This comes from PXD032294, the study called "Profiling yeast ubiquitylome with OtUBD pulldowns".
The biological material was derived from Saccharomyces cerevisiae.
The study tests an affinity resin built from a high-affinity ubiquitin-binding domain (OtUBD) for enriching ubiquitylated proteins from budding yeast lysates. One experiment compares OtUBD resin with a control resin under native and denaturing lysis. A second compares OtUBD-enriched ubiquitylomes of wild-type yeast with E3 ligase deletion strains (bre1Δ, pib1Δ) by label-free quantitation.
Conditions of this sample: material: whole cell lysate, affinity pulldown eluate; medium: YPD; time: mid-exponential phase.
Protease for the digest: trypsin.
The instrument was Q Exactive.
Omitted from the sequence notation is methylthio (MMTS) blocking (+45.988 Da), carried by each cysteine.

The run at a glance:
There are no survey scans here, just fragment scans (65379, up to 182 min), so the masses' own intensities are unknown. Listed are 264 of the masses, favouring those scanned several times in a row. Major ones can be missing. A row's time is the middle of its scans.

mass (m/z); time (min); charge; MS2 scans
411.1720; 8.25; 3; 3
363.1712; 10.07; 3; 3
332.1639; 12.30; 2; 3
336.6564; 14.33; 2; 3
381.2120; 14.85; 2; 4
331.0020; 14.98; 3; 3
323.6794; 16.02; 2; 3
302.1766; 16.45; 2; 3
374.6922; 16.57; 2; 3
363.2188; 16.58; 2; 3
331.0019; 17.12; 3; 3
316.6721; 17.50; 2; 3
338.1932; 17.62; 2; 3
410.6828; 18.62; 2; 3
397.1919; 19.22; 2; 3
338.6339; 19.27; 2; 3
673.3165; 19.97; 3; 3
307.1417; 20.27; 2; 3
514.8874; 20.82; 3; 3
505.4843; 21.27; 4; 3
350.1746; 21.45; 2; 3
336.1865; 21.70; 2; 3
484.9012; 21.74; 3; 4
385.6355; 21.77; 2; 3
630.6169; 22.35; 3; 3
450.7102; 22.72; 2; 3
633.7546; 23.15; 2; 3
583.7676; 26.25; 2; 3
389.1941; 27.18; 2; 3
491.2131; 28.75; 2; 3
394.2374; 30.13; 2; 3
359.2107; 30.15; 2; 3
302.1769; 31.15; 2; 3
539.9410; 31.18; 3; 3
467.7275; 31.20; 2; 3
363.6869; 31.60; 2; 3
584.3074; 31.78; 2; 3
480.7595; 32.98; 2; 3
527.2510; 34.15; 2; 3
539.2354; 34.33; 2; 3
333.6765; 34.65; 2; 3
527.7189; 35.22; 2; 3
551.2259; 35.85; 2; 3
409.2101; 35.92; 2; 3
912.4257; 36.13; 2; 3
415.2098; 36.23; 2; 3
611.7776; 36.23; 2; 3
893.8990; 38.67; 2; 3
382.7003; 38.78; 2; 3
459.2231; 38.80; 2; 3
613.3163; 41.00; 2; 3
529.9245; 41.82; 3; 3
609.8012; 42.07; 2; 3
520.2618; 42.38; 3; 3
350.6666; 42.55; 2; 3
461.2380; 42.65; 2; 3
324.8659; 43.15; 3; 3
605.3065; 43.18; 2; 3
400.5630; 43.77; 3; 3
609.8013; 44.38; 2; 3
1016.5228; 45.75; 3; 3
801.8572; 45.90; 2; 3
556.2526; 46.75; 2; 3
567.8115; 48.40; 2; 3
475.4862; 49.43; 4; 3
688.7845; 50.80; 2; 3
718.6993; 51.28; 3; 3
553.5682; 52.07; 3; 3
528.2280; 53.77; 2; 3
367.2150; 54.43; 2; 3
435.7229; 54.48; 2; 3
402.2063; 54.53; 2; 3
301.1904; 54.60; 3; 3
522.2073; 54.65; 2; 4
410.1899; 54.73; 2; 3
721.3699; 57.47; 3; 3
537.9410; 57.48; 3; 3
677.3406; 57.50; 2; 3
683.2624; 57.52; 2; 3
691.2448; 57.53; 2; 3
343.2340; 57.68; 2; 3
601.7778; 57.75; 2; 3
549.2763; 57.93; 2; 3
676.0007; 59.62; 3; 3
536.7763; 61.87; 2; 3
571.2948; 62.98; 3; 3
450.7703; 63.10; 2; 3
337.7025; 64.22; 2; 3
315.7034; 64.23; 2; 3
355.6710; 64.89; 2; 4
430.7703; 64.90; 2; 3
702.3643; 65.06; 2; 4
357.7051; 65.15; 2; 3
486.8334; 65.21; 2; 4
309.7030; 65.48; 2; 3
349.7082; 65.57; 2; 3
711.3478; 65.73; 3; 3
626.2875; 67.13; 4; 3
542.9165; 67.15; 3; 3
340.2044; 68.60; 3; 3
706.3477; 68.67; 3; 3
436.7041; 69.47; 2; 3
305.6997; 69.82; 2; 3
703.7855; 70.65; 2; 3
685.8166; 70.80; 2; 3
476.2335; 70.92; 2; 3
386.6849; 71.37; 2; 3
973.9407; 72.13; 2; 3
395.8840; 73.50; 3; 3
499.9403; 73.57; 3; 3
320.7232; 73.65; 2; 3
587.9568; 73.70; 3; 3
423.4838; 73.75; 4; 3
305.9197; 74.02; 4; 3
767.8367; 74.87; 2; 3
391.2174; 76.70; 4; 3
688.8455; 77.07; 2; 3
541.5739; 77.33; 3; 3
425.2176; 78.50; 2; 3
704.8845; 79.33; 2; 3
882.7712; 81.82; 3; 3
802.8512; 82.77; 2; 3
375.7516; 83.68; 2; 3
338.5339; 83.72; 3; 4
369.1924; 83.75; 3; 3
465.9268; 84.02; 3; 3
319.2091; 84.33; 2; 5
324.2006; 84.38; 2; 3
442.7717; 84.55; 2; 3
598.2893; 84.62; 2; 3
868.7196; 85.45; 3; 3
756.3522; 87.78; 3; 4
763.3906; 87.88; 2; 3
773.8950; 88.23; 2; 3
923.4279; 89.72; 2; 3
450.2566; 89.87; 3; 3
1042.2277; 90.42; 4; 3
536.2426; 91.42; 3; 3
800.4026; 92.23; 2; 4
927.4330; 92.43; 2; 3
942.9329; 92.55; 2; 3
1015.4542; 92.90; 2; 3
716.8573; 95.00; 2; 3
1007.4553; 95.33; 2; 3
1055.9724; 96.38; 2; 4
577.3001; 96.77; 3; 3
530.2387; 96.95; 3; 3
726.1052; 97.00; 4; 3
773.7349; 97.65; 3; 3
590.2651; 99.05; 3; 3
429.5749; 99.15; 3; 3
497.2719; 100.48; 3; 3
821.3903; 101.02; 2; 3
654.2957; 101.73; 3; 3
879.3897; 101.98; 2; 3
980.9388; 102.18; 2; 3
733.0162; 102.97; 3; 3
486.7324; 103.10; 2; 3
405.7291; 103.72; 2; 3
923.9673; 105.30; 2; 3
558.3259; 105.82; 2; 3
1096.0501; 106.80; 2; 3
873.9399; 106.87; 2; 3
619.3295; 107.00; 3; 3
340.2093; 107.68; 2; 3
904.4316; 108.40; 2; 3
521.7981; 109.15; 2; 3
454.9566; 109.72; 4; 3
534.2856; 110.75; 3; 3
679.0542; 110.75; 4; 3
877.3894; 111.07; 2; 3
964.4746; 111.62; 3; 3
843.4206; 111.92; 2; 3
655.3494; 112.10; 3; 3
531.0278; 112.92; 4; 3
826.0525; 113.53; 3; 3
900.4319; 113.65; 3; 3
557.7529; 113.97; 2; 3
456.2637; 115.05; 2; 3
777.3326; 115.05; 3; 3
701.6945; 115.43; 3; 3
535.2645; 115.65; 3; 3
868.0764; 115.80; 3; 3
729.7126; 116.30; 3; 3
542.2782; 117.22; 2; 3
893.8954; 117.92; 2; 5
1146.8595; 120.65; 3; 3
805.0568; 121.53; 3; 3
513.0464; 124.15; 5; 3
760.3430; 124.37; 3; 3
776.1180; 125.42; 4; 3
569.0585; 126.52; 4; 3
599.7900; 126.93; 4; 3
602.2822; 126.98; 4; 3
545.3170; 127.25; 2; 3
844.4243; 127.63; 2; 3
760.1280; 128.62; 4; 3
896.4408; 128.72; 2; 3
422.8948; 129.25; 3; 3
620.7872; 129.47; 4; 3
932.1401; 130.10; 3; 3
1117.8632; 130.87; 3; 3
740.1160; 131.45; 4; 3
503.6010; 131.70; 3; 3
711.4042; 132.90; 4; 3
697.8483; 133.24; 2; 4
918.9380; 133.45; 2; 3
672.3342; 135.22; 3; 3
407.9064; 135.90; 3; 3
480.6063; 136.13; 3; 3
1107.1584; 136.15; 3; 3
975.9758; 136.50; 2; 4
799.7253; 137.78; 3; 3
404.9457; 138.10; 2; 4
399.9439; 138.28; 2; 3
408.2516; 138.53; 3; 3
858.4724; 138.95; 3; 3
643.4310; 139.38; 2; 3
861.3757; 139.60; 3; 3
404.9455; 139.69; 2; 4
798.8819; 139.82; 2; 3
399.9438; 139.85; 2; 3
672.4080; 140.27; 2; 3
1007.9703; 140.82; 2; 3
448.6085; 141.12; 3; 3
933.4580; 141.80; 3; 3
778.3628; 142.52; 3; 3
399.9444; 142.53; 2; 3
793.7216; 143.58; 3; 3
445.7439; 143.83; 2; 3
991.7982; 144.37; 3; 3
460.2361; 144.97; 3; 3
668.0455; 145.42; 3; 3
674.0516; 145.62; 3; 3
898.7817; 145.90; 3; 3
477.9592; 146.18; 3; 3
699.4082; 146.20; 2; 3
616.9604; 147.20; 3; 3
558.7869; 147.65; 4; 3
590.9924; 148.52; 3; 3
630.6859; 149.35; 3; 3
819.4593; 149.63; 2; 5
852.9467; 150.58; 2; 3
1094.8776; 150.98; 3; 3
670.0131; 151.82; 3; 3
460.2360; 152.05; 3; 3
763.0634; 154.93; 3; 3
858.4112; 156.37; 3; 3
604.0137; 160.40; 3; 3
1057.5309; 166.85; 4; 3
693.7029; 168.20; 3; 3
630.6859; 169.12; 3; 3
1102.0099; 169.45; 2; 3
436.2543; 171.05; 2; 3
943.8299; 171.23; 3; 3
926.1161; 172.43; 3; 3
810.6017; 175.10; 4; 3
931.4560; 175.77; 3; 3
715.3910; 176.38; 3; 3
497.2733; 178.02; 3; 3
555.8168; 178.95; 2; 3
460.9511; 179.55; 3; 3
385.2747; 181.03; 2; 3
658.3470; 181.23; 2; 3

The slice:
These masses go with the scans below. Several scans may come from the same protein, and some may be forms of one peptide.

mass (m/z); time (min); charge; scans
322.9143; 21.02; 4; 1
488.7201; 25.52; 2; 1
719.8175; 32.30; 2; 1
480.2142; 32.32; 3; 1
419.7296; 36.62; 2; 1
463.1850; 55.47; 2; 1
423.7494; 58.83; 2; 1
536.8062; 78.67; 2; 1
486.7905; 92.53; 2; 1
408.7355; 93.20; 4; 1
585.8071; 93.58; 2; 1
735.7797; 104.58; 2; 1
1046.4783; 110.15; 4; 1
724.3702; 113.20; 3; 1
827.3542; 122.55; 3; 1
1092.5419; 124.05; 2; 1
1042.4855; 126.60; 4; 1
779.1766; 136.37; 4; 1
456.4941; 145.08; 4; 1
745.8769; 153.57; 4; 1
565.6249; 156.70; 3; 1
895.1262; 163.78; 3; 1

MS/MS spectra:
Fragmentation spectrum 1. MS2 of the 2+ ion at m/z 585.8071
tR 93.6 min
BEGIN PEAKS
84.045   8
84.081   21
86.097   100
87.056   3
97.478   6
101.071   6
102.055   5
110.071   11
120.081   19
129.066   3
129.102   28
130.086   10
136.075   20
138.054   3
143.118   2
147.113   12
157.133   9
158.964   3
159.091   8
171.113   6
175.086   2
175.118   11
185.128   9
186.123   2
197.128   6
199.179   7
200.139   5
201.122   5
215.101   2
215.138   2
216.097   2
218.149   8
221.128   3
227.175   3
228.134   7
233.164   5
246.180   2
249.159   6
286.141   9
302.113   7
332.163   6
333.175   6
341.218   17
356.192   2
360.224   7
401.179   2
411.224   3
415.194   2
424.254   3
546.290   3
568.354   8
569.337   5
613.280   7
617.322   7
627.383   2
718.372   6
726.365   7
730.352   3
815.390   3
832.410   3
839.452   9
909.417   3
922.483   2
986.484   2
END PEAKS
Explained peaks: 147.113: y1; 411.224: y3; 613.280: y5; 726.365: y6; 839.452: y7; 986.484: y8; 185.128: b2; 332.163: b3; 129.102: y1-H2O; 130.086: y1-NH3; 922.483: y8-CH4SO; 157.133: a2; 84.081: immonium K-NH3; 86.097: immonium L/I; 136.075: immonium Y
Proposed sequence: IAM[Oxidation]LLSDYTK
Probability: 99%
Alternatives: none in contention
Source protein: Chromatin structure-remodeling complex protein RSC3 (RSC3, Q06639)

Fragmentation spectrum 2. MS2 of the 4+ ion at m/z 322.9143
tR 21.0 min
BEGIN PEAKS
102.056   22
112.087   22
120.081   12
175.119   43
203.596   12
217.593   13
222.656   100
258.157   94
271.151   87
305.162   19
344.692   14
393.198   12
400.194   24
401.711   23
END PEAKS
Explained peaks: 175.119: y1; 222.656: y3++; 344.692: y5++; 401.711: y6++; 271.151: b2; 400.194: b3; 393.198: y6-NH3++; 102.056: immonium E; 112.087: immonium R-NH3
Proposed sequence: RNESNEDIRR
Probability: 99%
Alternatives: none in contention
Source protein: ADP-ribosylation factor guanine nucleotide-exchange factor SEC7 (SEC7, P11075)

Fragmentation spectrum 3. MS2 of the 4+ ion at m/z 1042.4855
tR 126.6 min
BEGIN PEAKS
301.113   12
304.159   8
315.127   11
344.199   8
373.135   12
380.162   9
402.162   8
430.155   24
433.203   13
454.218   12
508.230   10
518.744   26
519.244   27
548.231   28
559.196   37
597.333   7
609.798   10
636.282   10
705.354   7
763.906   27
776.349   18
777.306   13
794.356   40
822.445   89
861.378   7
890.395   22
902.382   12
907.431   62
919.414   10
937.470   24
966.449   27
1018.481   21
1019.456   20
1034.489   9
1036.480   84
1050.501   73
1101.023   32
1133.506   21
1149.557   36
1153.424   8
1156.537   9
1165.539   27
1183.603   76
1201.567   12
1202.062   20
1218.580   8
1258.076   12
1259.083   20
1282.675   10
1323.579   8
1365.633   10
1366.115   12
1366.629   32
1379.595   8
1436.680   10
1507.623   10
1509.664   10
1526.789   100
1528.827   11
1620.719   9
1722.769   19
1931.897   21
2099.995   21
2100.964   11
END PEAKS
Explained peaks: 304.159: y2; 433.203: y3; 548.231: y4; 777.306: y6; 890.395: y7; 1018.481: y8; 1133.506: y9; 1507.623: y12; 1620.719: y13; 861.378: y14++; 1931.897: y16; 966.449: y16++; 2099.995: y18; 1050.501: y18++; 1101.023: y19++; 1165.539: y20++; 1258.076: y22++; 1366.115: y24++; 1509.664: y27++; 1722.769: y31++; 380.162: b3; 508.230: b4; 636.282: b5; 794.356: b7; 907.431: b8; 454.218: b8++; 1036.480: b9; 518.744: b9++; 1149.557: b10; 1365.633: b12; 1436.680: b13; 919.414: b17++; 1156.537: y20-H2O++; 776.349: b7-H2O; 1019.456: b9-NH3; 1218.580: b11-H2O; 609.798: b11-H2O++; 315.127: int. ENA; 402.162: int. ASEN; 519.244: b9++ isotope; 1366.629: y24++ isotope
Proposed sequence: NHQQQSAIELSEASENAETPAPLTLENMDKLNDDEER
Probability: 99%
Alternatives: none in contention
Source protein: ADP-ribosylation factor guanine nucleotide-exchange factor SEC7 (SEC7, P11075)

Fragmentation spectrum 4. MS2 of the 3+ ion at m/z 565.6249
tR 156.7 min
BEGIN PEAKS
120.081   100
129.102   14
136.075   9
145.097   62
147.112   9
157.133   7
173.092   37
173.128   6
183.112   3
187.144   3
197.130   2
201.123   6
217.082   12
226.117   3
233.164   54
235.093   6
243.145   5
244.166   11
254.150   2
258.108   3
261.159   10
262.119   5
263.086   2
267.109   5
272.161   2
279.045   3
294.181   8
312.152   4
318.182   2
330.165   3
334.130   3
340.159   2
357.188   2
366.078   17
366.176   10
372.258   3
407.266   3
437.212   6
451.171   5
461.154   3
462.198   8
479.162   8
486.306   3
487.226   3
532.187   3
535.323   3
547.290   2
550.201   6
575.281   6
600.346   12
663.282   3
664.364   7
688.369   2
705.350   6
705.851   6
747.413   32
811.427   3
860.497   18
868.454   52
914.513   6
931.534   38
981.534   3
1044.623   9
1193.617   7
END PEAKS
Explained peaks: 147.112: y1; 244.166: y2; 372.258: y3; 486.306: y4; 600.346: y5; 747.413: y6; 860.497: y7; 931.534: y8; 1044.623: y9; 1193.617: y10; 705.350: y12++; 173.092: b2; 129.102: y1-H2O; 914.513: y8-NH3; 145.097: a2; 173.128: int. LS-CO; 183.112: int. LS-H2O; 201.123: int. LS; 217.082: int. SE; 233.164: int. IF-CO; 235.093: int. CI-CO; 243.145: int. NK; 254.150: int. ALS-H2O; 261.159: int. IF; 262.119: int. FN; 263.086: int. CI; 272.161: int. ALS; 279.045: int. EC; 330.165: int. LSE; 357.188: int. NNK; 366.078: int. SEC; 479.162: int. LSEC; 120.081: immonium F; 705.851: y12++ isotope
Proposed sequence: TALSECIAIFNNKPK
Probability: 99%
Alternatives: none in contention
Source protein: ADP-ribosylation factor guanine nucleotide-exchange factor SEC7 (SEC7, P11075)

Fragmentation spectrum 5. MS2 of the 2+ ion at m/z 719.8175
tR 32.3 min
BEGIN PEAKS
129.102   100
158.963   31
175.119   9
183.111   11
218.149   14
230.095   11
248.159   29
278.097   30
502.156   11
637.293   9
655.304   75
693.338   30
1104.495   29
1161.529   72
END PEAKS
Explained peaks: 248.159: y2; 693.338: y7; 1104.495: y11; 1161.529: y12; 278.097: b2; 129.102: y1-H2O
Proposed sequence: CKGPENAGSTAETK
Probability: 90%
Alternatives: none in contention
Source protein: ADP-ribosylation factor guanine nucleotide-exchange factor SEC7 (SEC7, P11075)

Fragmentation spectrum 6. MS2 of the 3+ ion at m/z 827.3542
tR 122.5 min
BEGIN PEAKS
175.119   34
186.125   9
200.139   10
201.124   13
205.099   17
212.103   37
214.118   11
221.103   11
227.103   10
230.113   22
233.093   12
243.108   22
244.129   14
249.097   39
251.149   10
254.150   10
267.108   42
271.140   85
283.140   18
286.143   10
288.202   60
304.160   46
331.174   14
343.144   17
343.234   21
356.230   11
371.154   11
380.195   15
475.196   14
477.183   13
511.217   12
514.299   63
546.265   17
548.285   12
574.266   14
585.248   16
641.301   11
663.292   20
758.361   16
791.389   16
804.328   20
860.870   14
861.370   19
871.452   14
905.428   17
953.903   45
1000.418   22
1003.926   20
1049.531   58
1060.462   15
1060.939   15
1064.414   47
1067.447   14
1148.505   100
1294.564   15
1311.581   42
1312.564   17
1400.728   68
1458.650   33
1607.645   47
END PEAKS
Explained peaks: 175.119: y1; 304.160: y2; 663.292: y5; 791.389: y6; 905.428: y7; 1148.505: y9; 1311.581: y10; 1458.650: y11; 1607.645: y12; 804.328: y12++; 860.870: y13++; 953.903: y15++; 1060.462: y17++; 233.093: b2; 475.196: b4; 574.266: b5; 1294.564: y10-NH3; 343.144: b3-H2O; 205.099: a2; 861.370: y13++ isotope
Proposed sequence: MTQNVADICFYNENKTEEER
Probability: 99%
Alternatives: none in contention
Source protein: ADP-ribosylation factor guanine nucleotide-exchange factor SEC7 (SEC7, P11075)

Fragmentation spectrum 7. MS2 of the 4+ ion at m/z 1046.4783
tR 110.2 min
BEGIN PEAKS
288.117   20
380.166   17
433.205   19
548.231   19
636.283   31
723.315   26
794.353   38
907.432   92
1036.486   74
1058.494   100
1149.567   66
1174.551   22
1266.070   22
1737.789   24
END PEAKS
Relative to scan 3, this peptide measures about 15.97 Da heavier. The peaks in common include scan 3's b3, b5, b7, b8, b9, b10, y3 and y4. Shifted by that mass, divided by the ion's charge: that scan's y18++ to 1058.494, y22++ to 1266.070.
Explained peaks: 433.205: y3; 548.231: y4; 1737.789: y14; 1058.494: y18++; 1266.070: y22++; 380.166: b3; 636.283: b5; 723.315: b6; 794.353: b7; 907.432: b8; 1036.486: b9; 1149.567: b10; 288.117: int. SEA
Proposed sequence: NHQQQSAIELSEASENAETPAPLTLENM[Oxidation]DKLNDDEER
Probability: 90%
Alternatives: none in contention
Source protein: ADP-ribosylation factor guanine nucleotide-exchange factor SEC7 (SEC7, P11075)

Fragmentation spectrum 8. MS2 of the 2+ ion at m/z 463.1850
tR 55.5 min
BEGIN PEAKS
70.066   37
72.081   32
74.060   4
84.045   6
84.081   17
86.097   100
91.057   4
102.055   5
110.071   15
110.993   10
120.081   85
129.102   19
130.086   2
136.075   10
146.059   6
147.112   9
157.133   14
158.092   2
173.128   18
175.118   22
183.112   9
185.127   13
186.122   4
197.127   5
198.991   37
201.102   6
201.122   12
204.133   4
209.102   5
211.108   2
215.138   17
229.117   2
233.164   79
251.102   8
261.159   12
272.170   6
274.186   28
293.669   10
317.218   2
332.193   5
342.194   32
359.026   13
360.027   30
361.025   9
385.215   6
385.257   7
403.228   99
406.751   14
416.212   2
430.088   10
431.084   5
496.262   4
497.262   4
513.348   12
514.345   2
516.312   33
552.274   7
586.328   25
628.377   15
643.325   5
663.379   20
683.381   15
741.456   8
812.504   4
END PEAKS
Explained peaks: none
Proposed sequence: no peptide assigned

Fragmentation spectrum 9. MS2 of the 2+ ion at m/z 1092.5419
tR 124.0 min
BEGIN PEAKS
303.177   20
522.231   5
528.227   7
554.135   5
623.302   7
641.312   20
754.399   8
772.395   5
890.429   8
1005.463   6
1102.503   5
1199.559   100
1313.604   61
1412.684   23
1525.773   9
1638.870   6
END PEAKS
Explained peaks: 303.177: y2; 890.429: y8; 1005.463: y9; 1102.503: y10; 1199.559: y11; 1313.604: y12; 1412.684: y13; 1525.773: y14; 1638.870: y15; 772.395: b7; 528.227: b5-H2O; 641.312: b6-H2O; 754.399: b7-H2O
Proposed sequence: SLDETLLVNPPDSLASNDQR
Probability: 90%
Alternatives: none in contention
Source protein: ADP-ribosylation factor guanine nucleotide-exchange factor SEC7 (SEC7, P11075)

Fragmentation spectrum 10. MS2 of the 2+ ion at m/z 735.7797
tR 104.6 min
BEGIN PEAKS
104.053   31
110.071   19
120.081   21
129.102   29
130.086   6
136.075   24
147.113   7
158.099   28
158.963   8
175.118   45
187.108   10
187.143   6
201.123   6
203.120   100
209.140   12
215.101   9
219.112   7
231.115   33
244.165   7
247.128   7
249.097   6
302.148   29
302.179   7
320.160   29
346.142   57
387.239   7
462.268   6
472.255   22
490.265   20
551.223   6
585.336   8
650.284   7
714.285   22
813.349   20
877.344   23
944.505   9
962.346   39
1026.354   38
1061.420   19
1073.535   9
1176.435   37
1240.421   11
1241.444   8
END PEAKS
Explained peaks: 175.118: y1; 551.223: y4; 714.285: y5; 877.344: y6; 1026.354: y7; 231.115: b2; 346.142: b3; 650.284: y5-CH4SO; 813.349: y6-CH4SO; 962.346: y7-CH4SO; 1061.420: y8-CH4SO; 1176.435: y9-CH4SO; 203.120: a2; 187.108: int. VD-CO; 215.101: int. VD; 104.053: immonium M; 136.075: immonium Y
Proposed sequence: MVDVCYYNM[Oxidation]DR
Probability: 99%
Alternatives: none in contention
Source protein: ADP-ribosylation factor guanine nucleotide-exchange factor SEC7 (SEC7, P11075)

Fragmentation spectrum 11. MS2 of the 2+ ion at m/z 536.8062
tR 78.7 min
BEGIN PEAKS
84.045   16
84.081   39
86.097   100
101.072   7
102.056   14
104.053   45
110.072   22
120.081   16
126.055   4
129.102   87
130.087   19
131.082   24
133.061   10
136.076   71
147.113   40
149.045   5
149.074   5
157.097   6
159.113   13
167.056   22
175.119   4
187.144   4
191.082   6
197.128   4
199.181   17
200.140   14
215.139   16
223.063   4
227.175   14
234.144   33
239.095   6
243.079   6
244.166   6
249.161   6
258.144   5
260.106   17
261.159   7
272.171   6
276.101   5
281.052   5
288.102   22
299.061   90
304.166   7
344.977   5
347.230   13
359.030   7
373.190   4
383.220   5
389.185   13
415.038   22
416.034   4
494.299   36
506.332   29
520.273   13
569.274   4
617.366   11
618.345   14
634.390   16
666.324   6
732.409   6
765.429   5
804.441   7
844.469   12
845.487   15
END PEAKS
Explained peaks: none
Proposed sequence: not identified

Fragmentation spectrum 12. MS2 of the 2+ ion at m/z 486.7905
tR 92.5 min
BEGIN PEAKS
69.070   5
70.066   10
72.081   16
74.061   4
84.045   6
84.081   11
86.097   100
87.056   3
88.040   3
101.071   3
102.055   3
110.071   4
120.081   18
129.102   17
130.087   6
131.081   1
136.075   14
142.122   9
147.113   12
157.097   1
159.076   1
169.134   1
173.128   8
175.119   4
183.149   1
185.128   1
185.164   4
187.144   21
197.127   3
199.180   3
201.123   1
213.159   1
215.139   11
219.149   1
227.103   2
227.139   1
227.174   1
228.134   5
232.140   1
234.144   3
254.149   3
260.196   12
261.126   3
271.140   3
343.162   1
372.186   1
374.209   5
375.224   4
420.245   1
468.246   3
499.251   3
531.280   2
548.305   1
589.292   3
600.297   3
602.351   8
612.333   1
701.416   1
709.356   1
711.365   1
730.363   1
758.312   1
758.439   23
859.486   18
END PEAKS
Explained peaks: 147.113: y1; 260.196: y2; 375.224: y3; 602.351: y5; 701.416: y6; 758.439: y7; 859.486: y8; 215.139: b2; 129.102: y1-H2O; 130.087: y1-NH3; 197.127: b2-H2O; 254.149: b3-H2O; 468.246: b5-NH3; 187.144: a2; 131.081: int. TG-CO; 157.097: int. GV; 159.076: int. TG; 228.134: int. NL; 271.140: int. GVN; 343.162: int. NLD; 372.186: int. TGVN; 72.081: immonium V; 74.061: immonium T; 84.081: immonium K-NH3; 86.097: immonium L/I; 87.056: immonium N; 88.040: immonium D
Proposed sequence: ITGVNLDLK
Probability: 99%
Alternatives: none in contention
Source protein: Chromatin structure-remodeling complex protein RSC3 (RSC3, Q06639)

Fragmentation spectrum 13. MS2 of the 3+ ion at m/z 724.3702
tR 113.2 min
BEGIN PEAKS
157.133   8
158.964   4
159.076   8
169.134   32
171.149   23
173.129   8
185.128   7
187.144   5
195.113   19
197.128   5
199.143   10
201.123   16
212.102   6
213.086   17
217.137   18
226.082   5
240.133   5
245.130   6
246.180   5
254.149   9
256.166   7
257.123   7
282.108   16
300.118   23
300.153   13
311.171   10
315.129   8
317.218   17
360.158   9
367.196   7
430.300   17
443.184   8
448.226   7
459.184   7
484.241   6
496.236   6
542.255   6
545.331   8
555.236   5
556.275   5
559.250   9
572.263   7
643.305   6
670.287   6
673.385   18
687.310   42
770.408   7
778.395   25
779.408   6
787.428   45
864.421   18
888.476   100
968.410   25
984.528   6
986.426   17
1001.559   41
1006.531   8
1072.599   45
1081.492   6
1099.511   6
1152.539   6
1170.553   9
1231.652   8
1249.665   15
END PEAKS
Explained peaks: 246.180: y2; 317.218: y3; 430.300: y4; 545.331: y5; 673.385: y6; 787.428: y7; 888.476: y8; 1001.559: y9; 1072.599: y10; 245.130: b2; 360.158: b3; 559.250: b5; 687.310: b6; 986.426: b9; 1099.511: b10; 1170.553: b11; 770.408: y7-NH3; 984.528: y9-NH3; 670.287: b6-NH3; 968.410: b9-H2O; 1081.492: b10-H2O; 1152.539: b11-H2O; 217.137: a2; 157.133: int. IA-CO; 173.129: int. SI-CO; 185.128: int. IA; 201.123: int. SI; 213.086: int. PD; 257.123: int. QQ; 282.108: int. PDS-H2O; 300.118: int. PDS; 300.153: int. DLA; 315.129: int. DAQ; 443.184: int. DAQQ; 459.184: int. TNQD; 484.241: int. PDSIA
Proposed sequence: LMDAQQPDSIAITNQDLAVK
Probability: 99%
Alternatives: none in contention
Source protein: ADP-ribosylation factor guanine nucleotide-exchange factor SEC7 (SEC7, P11075)

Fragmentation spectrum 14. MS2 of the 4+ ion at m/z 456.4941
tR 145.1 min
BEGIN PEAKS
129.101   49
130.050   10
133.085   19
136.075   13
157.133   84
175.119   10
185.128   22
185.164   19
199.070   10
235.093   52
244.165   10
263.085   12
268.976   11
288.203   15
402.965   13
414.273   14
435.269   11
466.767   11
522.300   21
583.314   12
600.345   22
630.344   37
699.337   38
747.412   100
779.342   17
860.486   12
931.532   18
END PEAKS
Compared with scan 4, the neutral mass is about 128.09 Da heavier. Shared peaks include that scan's y2, y5, y6 and y8.
Explained peaks: 244.165: y2; 600.345: y5; 747.412: y6; 931.532: y8; 414.273: b4; 630.344: b6; 779.342: b7; 129.101: y1-H2O; 583.314: y5-NH3
Proposed sequence: KTALSECIAIFNNKPK
Probability: 99%
Alternatives: none in contention
Source protein: ADP-ribosylation factor guanine nucleotide-exchange factor SEC7 (SEC7, P11075)

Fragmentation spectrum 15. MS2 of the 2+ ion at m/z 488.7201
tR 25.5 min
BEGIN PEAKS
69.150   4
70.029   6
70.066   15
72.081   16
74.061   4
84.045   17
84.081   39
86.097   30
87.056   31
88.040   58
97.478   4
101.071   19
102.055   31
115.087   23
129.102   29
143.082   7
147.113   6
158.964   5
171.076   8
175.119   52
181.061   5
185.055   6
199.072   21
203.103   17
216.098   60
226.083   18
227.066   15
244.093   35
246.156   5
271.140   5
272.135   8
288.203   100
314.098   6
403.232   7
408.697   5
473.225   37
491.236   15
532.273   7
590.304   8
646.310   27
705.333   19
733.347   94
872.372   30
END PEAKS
Explained peaks: 175.119: y1; 288.203: y2; 403.232: y3; 532.273: y4; 646.310: y5; 733.347: y6; 244.093: b2; 226.083: b2-H2O; 227.066: b2-NH3; 314.098: b3-NH3; 87.056: a1; 216.098: a2; 84.045: immonium E-H2O; 86.097: immonium L/I; 88.040: immonium D; 102.055: immonium E
Proposed sequence: NESNEDIR
Probability: 99%
Alternatives: none in contention
Source protein: ADP-ribosylation factor guanine nucleotide-exchange factor SEC7 (SEC7, P11075)

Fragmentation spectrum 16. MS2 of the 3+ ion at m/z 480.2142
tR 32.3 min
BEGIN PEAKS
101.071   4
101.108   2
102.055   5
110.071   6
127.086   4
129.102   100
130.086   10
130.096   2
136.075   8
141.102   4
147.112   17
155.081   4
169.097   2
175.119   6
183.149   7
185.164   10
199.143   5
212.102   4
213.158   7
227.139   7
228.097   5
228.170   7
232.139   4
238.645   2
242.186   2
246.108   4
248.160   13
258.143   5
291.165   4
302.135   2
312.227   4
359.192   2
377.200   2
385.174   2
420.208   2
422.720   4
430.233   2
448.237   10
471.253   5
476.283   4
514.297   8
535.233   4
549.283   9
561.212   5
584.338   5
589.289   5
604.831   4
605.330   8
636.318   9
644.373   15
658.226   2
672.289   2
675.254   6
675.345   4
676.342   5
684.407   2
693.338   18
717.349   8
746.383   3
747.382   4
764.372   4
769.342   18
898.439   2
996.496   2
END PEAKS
Explained peaks: 147.112: y1; 248.160: y2; 377.200: y3; 448.237: y4; 549.283: y5; 636.318: y6; 693.338: y7; 764.372: y8; 561.212: b5; 675.254: b6; 129.102: y1-H2O; 130.086: y1-NH3; 359.192: y3-H2O; 430.233: y4-H2O; 658.226: b6-NH3; 228.097: int. GST-H2O; 246.108: int. GST; 302.135: int. TAE; 101.108: immonium K; 102.055: immonium E
Proposed sequence: CKGPENAGSTAETK
Probability: 99%
Alternatives: none in contention
Source protein: ADP-ribosylation factor guanine nucleotide-exchange factor SEC7 (SEC7, P11075)
Likely also present: KVVIVKPHDEGSK [z=3] - 228.170: b2; 291.165: y3; 420.208: y4; 535.233: y5; 672.289: y6; 769.342: y7

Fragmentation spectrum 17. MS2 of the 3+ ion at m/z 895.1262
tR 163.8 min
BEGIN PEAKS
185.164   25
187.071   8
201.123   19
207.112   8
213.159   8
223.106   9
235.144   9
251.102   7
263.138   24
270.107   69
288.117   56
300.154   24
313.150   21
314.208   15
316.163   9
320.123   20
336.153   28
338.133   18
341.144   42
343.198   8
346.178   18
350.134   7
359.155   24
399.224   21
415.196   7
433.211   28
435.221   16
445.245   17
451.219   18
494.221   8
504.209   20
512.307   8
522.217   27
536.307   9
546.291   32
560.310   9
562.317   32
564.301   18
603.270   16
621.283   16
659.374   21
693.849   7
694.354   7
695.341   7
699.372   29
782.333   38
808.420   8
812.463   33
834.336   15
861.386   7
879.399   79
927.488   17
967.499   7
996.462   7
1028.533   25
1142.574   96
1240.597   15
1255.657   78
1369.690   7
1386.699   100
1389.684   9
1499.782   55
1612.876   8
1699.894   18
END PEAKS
Explained peaks: 562.317: y5; 699.372: y6; 812.463: y7; 927.488: y8; 1028.533: y9; 1142.574: y10; 1255.657: y11; 1386.699: y12; 693.849: y12++; 1499.782: y13; 1612.876: y14; 1699.894: y15; 187.071: b2; 288.117: b3; 359.155: b4; 522.217: b5; 621.283: b6; 270.107: b3-H2O; 341.144: b4-H2O; 504.209: b5-H2O; 603.270: b6-H2O; 494.221: a5; 185.164: int. VL-CO; 201.123: int. LS; 213.159: int. VL; 223.106: int. SY-CO; 235.144: int. YV-CO; 251.102: int. SY; 263.138: int. YV; 314.208: int. SLI; 320.123: int. SYS-H2O; 336.153: int. TAY; 338.133: int. SYS; 435.221: int. TAYV; 445.245: int. SLIM; 451.219: int. LSYS; 694.354: y12++ isotope
Proposed sequence: ADTAYVLSYSLIMLNTDLHSSQIK
Probability: 99%
Alternatives: none in contention
Source protein: ADP-ribosylation factor guanine nucleotide-exchange factor SEC7 (SEC7, P11075)

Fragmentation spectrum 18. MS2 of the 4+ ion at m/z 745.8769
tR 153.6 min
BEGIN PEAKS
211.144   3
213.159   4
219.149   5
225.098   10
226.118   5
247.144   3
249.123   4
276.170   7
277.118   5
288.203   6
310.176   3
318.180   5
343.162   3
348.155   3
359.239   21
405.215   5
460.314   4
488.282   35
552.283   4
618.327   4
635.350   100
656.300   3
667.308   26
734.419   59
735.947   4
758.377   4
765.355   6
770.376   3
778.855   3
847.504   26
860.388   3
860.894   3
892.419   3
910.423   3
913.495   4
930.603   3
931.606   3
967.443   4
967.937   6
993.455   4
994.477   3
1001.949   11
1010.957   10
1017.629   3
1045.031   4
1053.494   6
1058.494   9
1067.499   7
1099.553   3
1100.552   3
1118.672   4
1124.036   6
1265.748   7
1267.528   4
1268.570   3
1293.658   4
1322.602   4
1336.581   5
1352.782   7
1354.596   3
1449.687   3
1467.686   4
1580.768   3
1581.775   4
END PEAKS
Explained peaks: 288.203: y2; 359.239: y3; 488.282: y4; 635.350: y5; 318.180: y5++; 734.419: y6; 847.504: y7; 1045.031: y18++; 276.170: b2; 405.215: b3; 552.283: b4; 667.308: b5; 892.419: b7; 993.455: b8; 1322.602: b11; 778.855: b13++; 860.388: b14++; 967.443: b16++; 1010.957: b17++; 1067.499: b18++; 1124.036: b19++; 618.327: y5-NH3; 1100.552: y19-NH3++; 1001.949: b17-H2O++; 1058.494: b18-H2O++; 213.159: int. LV; 219.149: int. VF-CO; 226.118: int. PQ; 247.144: int. VF; 249.123: int. EF-CO; 277.118: int. EF; 348.155: int. FEA; 656.300: int. PQTTNN; 860.894: b14++ isotope; 967.937: b16++ isotope
Proposed sequence: FKEFDPQTTNNPHYVDSILVFEALR
Probability: 99%
Alternatives: none in contention
Source protein: ADP-ribosylation factor guanine nucleotide-exchange factor SEC7 (SEC7, P11075)

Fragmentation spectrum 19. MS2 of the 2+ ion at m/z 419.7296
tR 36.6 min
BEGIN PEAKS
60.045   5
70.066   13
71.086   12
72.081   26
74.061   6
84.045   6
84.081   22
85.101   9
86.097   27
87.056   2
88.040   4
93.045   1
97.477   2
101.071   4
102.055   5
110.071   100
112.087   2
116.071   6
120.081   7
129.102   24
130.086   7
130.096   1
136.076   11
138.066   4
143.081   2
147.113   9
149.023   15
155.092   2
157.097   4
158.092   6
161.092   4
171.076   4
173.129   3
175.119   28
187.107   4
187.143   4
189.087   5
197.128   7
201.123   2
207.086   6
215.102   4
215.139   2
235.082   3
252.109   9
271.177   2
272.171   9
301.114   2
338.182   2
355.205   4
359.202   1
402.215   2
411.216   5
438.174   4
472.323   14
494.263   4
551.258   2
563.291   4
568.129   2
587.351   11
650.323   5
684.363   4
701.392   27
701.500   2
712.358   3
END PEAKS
Explained peaks: 175.119: y1; 472.323: y4; 587.351: y5; 701.392: y6; 252.109: b2; 438.174: b4; 551.258: b5; 158.092: y1-NH3; 271.177: y2-NH3; 684.363: y6-NH3; 235.082: b2-NH3; 411.216: precursor-NH3++; 301.114: int. NDA; 86.097: immonium L/I; 87.056: immonium N; 88.040: immonium D; 110.071: immonium H; 112.087: immonium R-NH3
Proposed sequence: HNDALLR
Probability: 99%
Alternatives: none in contention
Source protein: ADP-ribosylation factor guanine nucleotide-exchange factor SEC7 (SEC7, P11075)

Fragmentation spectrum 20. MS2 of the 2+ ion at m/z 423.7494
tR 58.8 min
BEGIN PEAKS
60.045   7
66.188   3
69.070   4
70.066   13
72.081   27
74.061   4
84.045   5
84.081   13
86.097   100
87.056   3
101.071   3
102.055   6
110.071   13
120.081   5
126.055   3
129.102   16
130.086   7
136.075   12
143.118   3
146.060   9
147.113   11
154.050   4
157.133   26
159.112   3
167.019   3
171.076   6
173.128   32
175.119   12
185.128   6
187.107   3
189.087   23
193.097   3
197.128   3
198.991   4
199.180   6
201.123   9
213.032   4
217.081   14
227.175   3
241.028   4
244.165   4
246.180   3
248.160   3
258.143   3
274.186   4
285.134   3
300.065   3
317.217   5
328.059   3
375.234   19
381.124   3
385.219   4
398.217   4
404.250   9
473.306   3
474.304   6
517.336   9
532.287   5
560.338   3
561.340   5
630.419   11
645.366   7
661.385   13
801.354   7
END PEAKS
Explained peaks: 147.113: y1; 246.180: y2; 317.217: y3; 404.250: y4; 517.336: y5; 630.419: y6; 217.081: b2; 129.102: y1-H2O; 130.086: y1-NH3; 60.045: a1; 189.087: a2; 258.143: int. SAV; 72.081: immonium V; 84.045: immonium E-H2O; 84.081: immonium K-NH3; 86.097: immonium L/I; 102.055: immonium E
Proposed sequence: SEIISAVK
Probability: 99%
Alternatives: none in contention
Source protein: Protein KTI12 (KTI12, P34253)

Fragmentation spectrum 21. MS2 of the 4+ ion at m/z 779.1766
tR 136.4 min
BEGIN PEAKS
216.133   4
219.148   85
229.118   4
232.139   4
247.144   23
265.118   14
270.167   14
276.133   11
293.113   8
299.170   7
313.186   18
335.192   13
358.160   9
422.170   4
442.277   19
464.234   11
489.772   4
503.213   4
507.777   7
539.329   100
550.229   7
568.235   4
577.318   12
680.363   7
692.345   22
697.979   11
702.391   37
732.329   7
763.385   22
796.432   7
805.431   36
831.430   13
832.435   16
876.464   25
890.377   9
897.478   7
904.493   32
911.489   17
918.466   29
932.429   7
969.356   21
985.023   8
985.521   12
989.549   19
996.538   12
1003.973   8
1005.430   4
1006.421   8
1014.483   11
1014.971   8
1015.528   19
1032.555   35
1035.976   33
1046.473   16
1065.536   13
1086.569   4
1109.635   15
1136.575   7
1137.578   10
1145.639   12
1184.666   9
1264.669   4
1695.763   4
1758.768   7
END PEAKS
Explained peaks: 335.192: y3; 464.234: y4; 577.318: y5; 692.345: y6; 805.431: y7; 904.493: y8; 1032.555: y9; 1145.639: y10; 299.170: b3; 796.432: b8; 897.478: b9; 996.538: b10; 1109.635: b11; 911.489: b18++; 985.023: b19++; 216.133: y2-H2O; 1015.528: y9-NH3; 507.777: y9-H2O++; 489.772: b10-H2O++; 358.160: int. DIE; 985.521: b19++ isotope
Proposed sequence: GLQKPNSATVLKPASQSNFIQVLDIETSK
Probability: 99%
Alternatives: none in contention
Source protein: Protein KTI12 (KTI12, P34253)

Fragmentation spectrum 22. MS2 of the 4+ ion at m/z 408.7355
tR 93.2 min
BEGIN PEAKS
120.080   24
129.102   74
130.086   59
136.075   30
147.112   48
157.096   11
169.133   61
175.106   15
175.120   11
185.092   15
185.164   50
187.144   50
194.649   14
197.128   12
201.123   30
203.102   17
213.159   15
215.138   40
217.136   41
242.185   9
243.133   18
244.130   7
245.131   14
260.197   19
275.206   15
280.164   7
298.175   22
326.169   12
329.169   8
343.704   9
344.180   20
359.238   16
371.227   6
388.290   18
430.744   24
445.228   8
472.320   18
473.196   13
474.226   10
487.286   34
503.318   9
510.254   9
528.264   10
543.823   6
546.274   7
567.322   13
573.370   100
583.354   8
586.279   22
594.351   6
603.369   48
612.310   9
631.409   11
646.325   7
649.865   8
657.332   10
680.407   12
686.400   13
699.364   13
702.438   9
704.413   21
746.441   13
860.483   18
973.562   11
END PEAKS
Explained peaks: 147.112: y1; 275.206: y2; 388.290: y3; 194.649: y3++; 503.318: y4; 631.409: y5; 746.441: y6; 860.483: y7; 430.744: y7++; 973.562: y8; 487.286: y8++; 543.823: y9++; 594.351: y10++; 203.102: b2; 445.228: b4; 546.274: b5; 129.102: y1-H2O; 130.086: y1-NH3; 649.865: y11-H2O++; 185.092: b2-H2O; 298.175: b3-H2O; 528.264: b5-H2O; 175.106: a2; 326.169: int. TLE-H2O; 344.180: int. TLE; 473.196: int. NDKD
Proposed sequence: TTLETILNDKDIKK
Probability: 99%
Alternatives: none in contention
Source protein: ADP-ribosylation factor guanine nucleotide-exchange factor SEC7 (SEC7, P11075)

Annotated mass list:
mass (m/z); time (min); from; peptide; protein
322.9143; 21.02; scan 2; RNESNEDIRR; SEC7
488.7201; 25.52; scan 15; NESNEDIR; SEC7
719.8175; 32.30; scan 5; CKGPENAGSTAETK; SEC7
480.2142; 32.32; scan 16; CKGPENAGSTAETK; SEC7
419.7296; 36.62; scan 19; HNDALLR; SEC7
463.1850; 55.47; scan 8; unassigned; -
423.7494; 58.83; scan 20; SEIISAVK; KTI12
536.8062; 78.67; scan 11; unassigned; -
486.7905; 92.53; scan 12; ITGVNLDLK; RSC3
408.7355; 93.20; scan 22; TTLETILNDKDIKK; SEC7
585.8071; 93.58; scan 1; IAM[Oxidation]LLSDYTK; RSC3
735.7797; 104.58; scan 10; MVDVCYYNM[Oxidation]DR; SEC7
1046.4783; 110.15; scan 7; NHQQQSAIELSEASENAETPAPLTLENM[Oxidation]DKLNDDEER; SEC7
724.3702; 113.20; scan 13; LMDAQQPDSIAITNQDLAVK; SEC7
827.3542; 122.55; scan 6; MTQNVADICFYNENKTEEER; SEC7
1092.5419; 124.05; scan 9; SLDETLLVNPPDSLASNDQR; SEC7
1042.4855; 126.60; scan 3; NHQQQSAIELSEASENAETPAPLTLENMDKLNDDEER; SEC7
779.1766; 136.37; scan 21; GLQKPNSATVLKPASQSNFIQVLDIETSK; KTI12
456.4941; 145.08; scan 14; KTALSECIAIFNNKPK; SEC7
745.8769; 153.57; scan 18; FKEFDPQTTNNPHYVDSILVFEALR; SEC7
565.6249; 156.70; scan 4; TALSECIAIFNNKPK; SEC7
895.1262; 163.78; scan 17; ADTAYVLSYSLIMLNTDLHSSQIK; SEC7

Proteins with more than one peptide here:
- Scans 1 and 12: 2 peptides of Chromatin structure-remodeling complex protein RSC3 (RSC3, Q06639). These scans cover residues 200-208 and 759-768 of its 885 residues.
- Scans 2, 3, 4, 5, 6, 7, 9, 10, 13, 14, 15, 16, 17, 18, 19 and 22: 14 peptides of ADP-ribosylation factor guanine nucleotide-exchange factor SEC7 (SEC7, P11075). These scans cover residues 51-64, 229-242, 257-281, 307-326, 442-498, 828-843, 949-972, 1318-1328, 1499-1518, 1520-1526 and 1801-1810 of its 2009 residues.
- Scans 20 and 21: 2 peptides of Protein KTI12 (KTI12, P34253). These scans cover residues 66-73 and 197-225 of its 313 residues.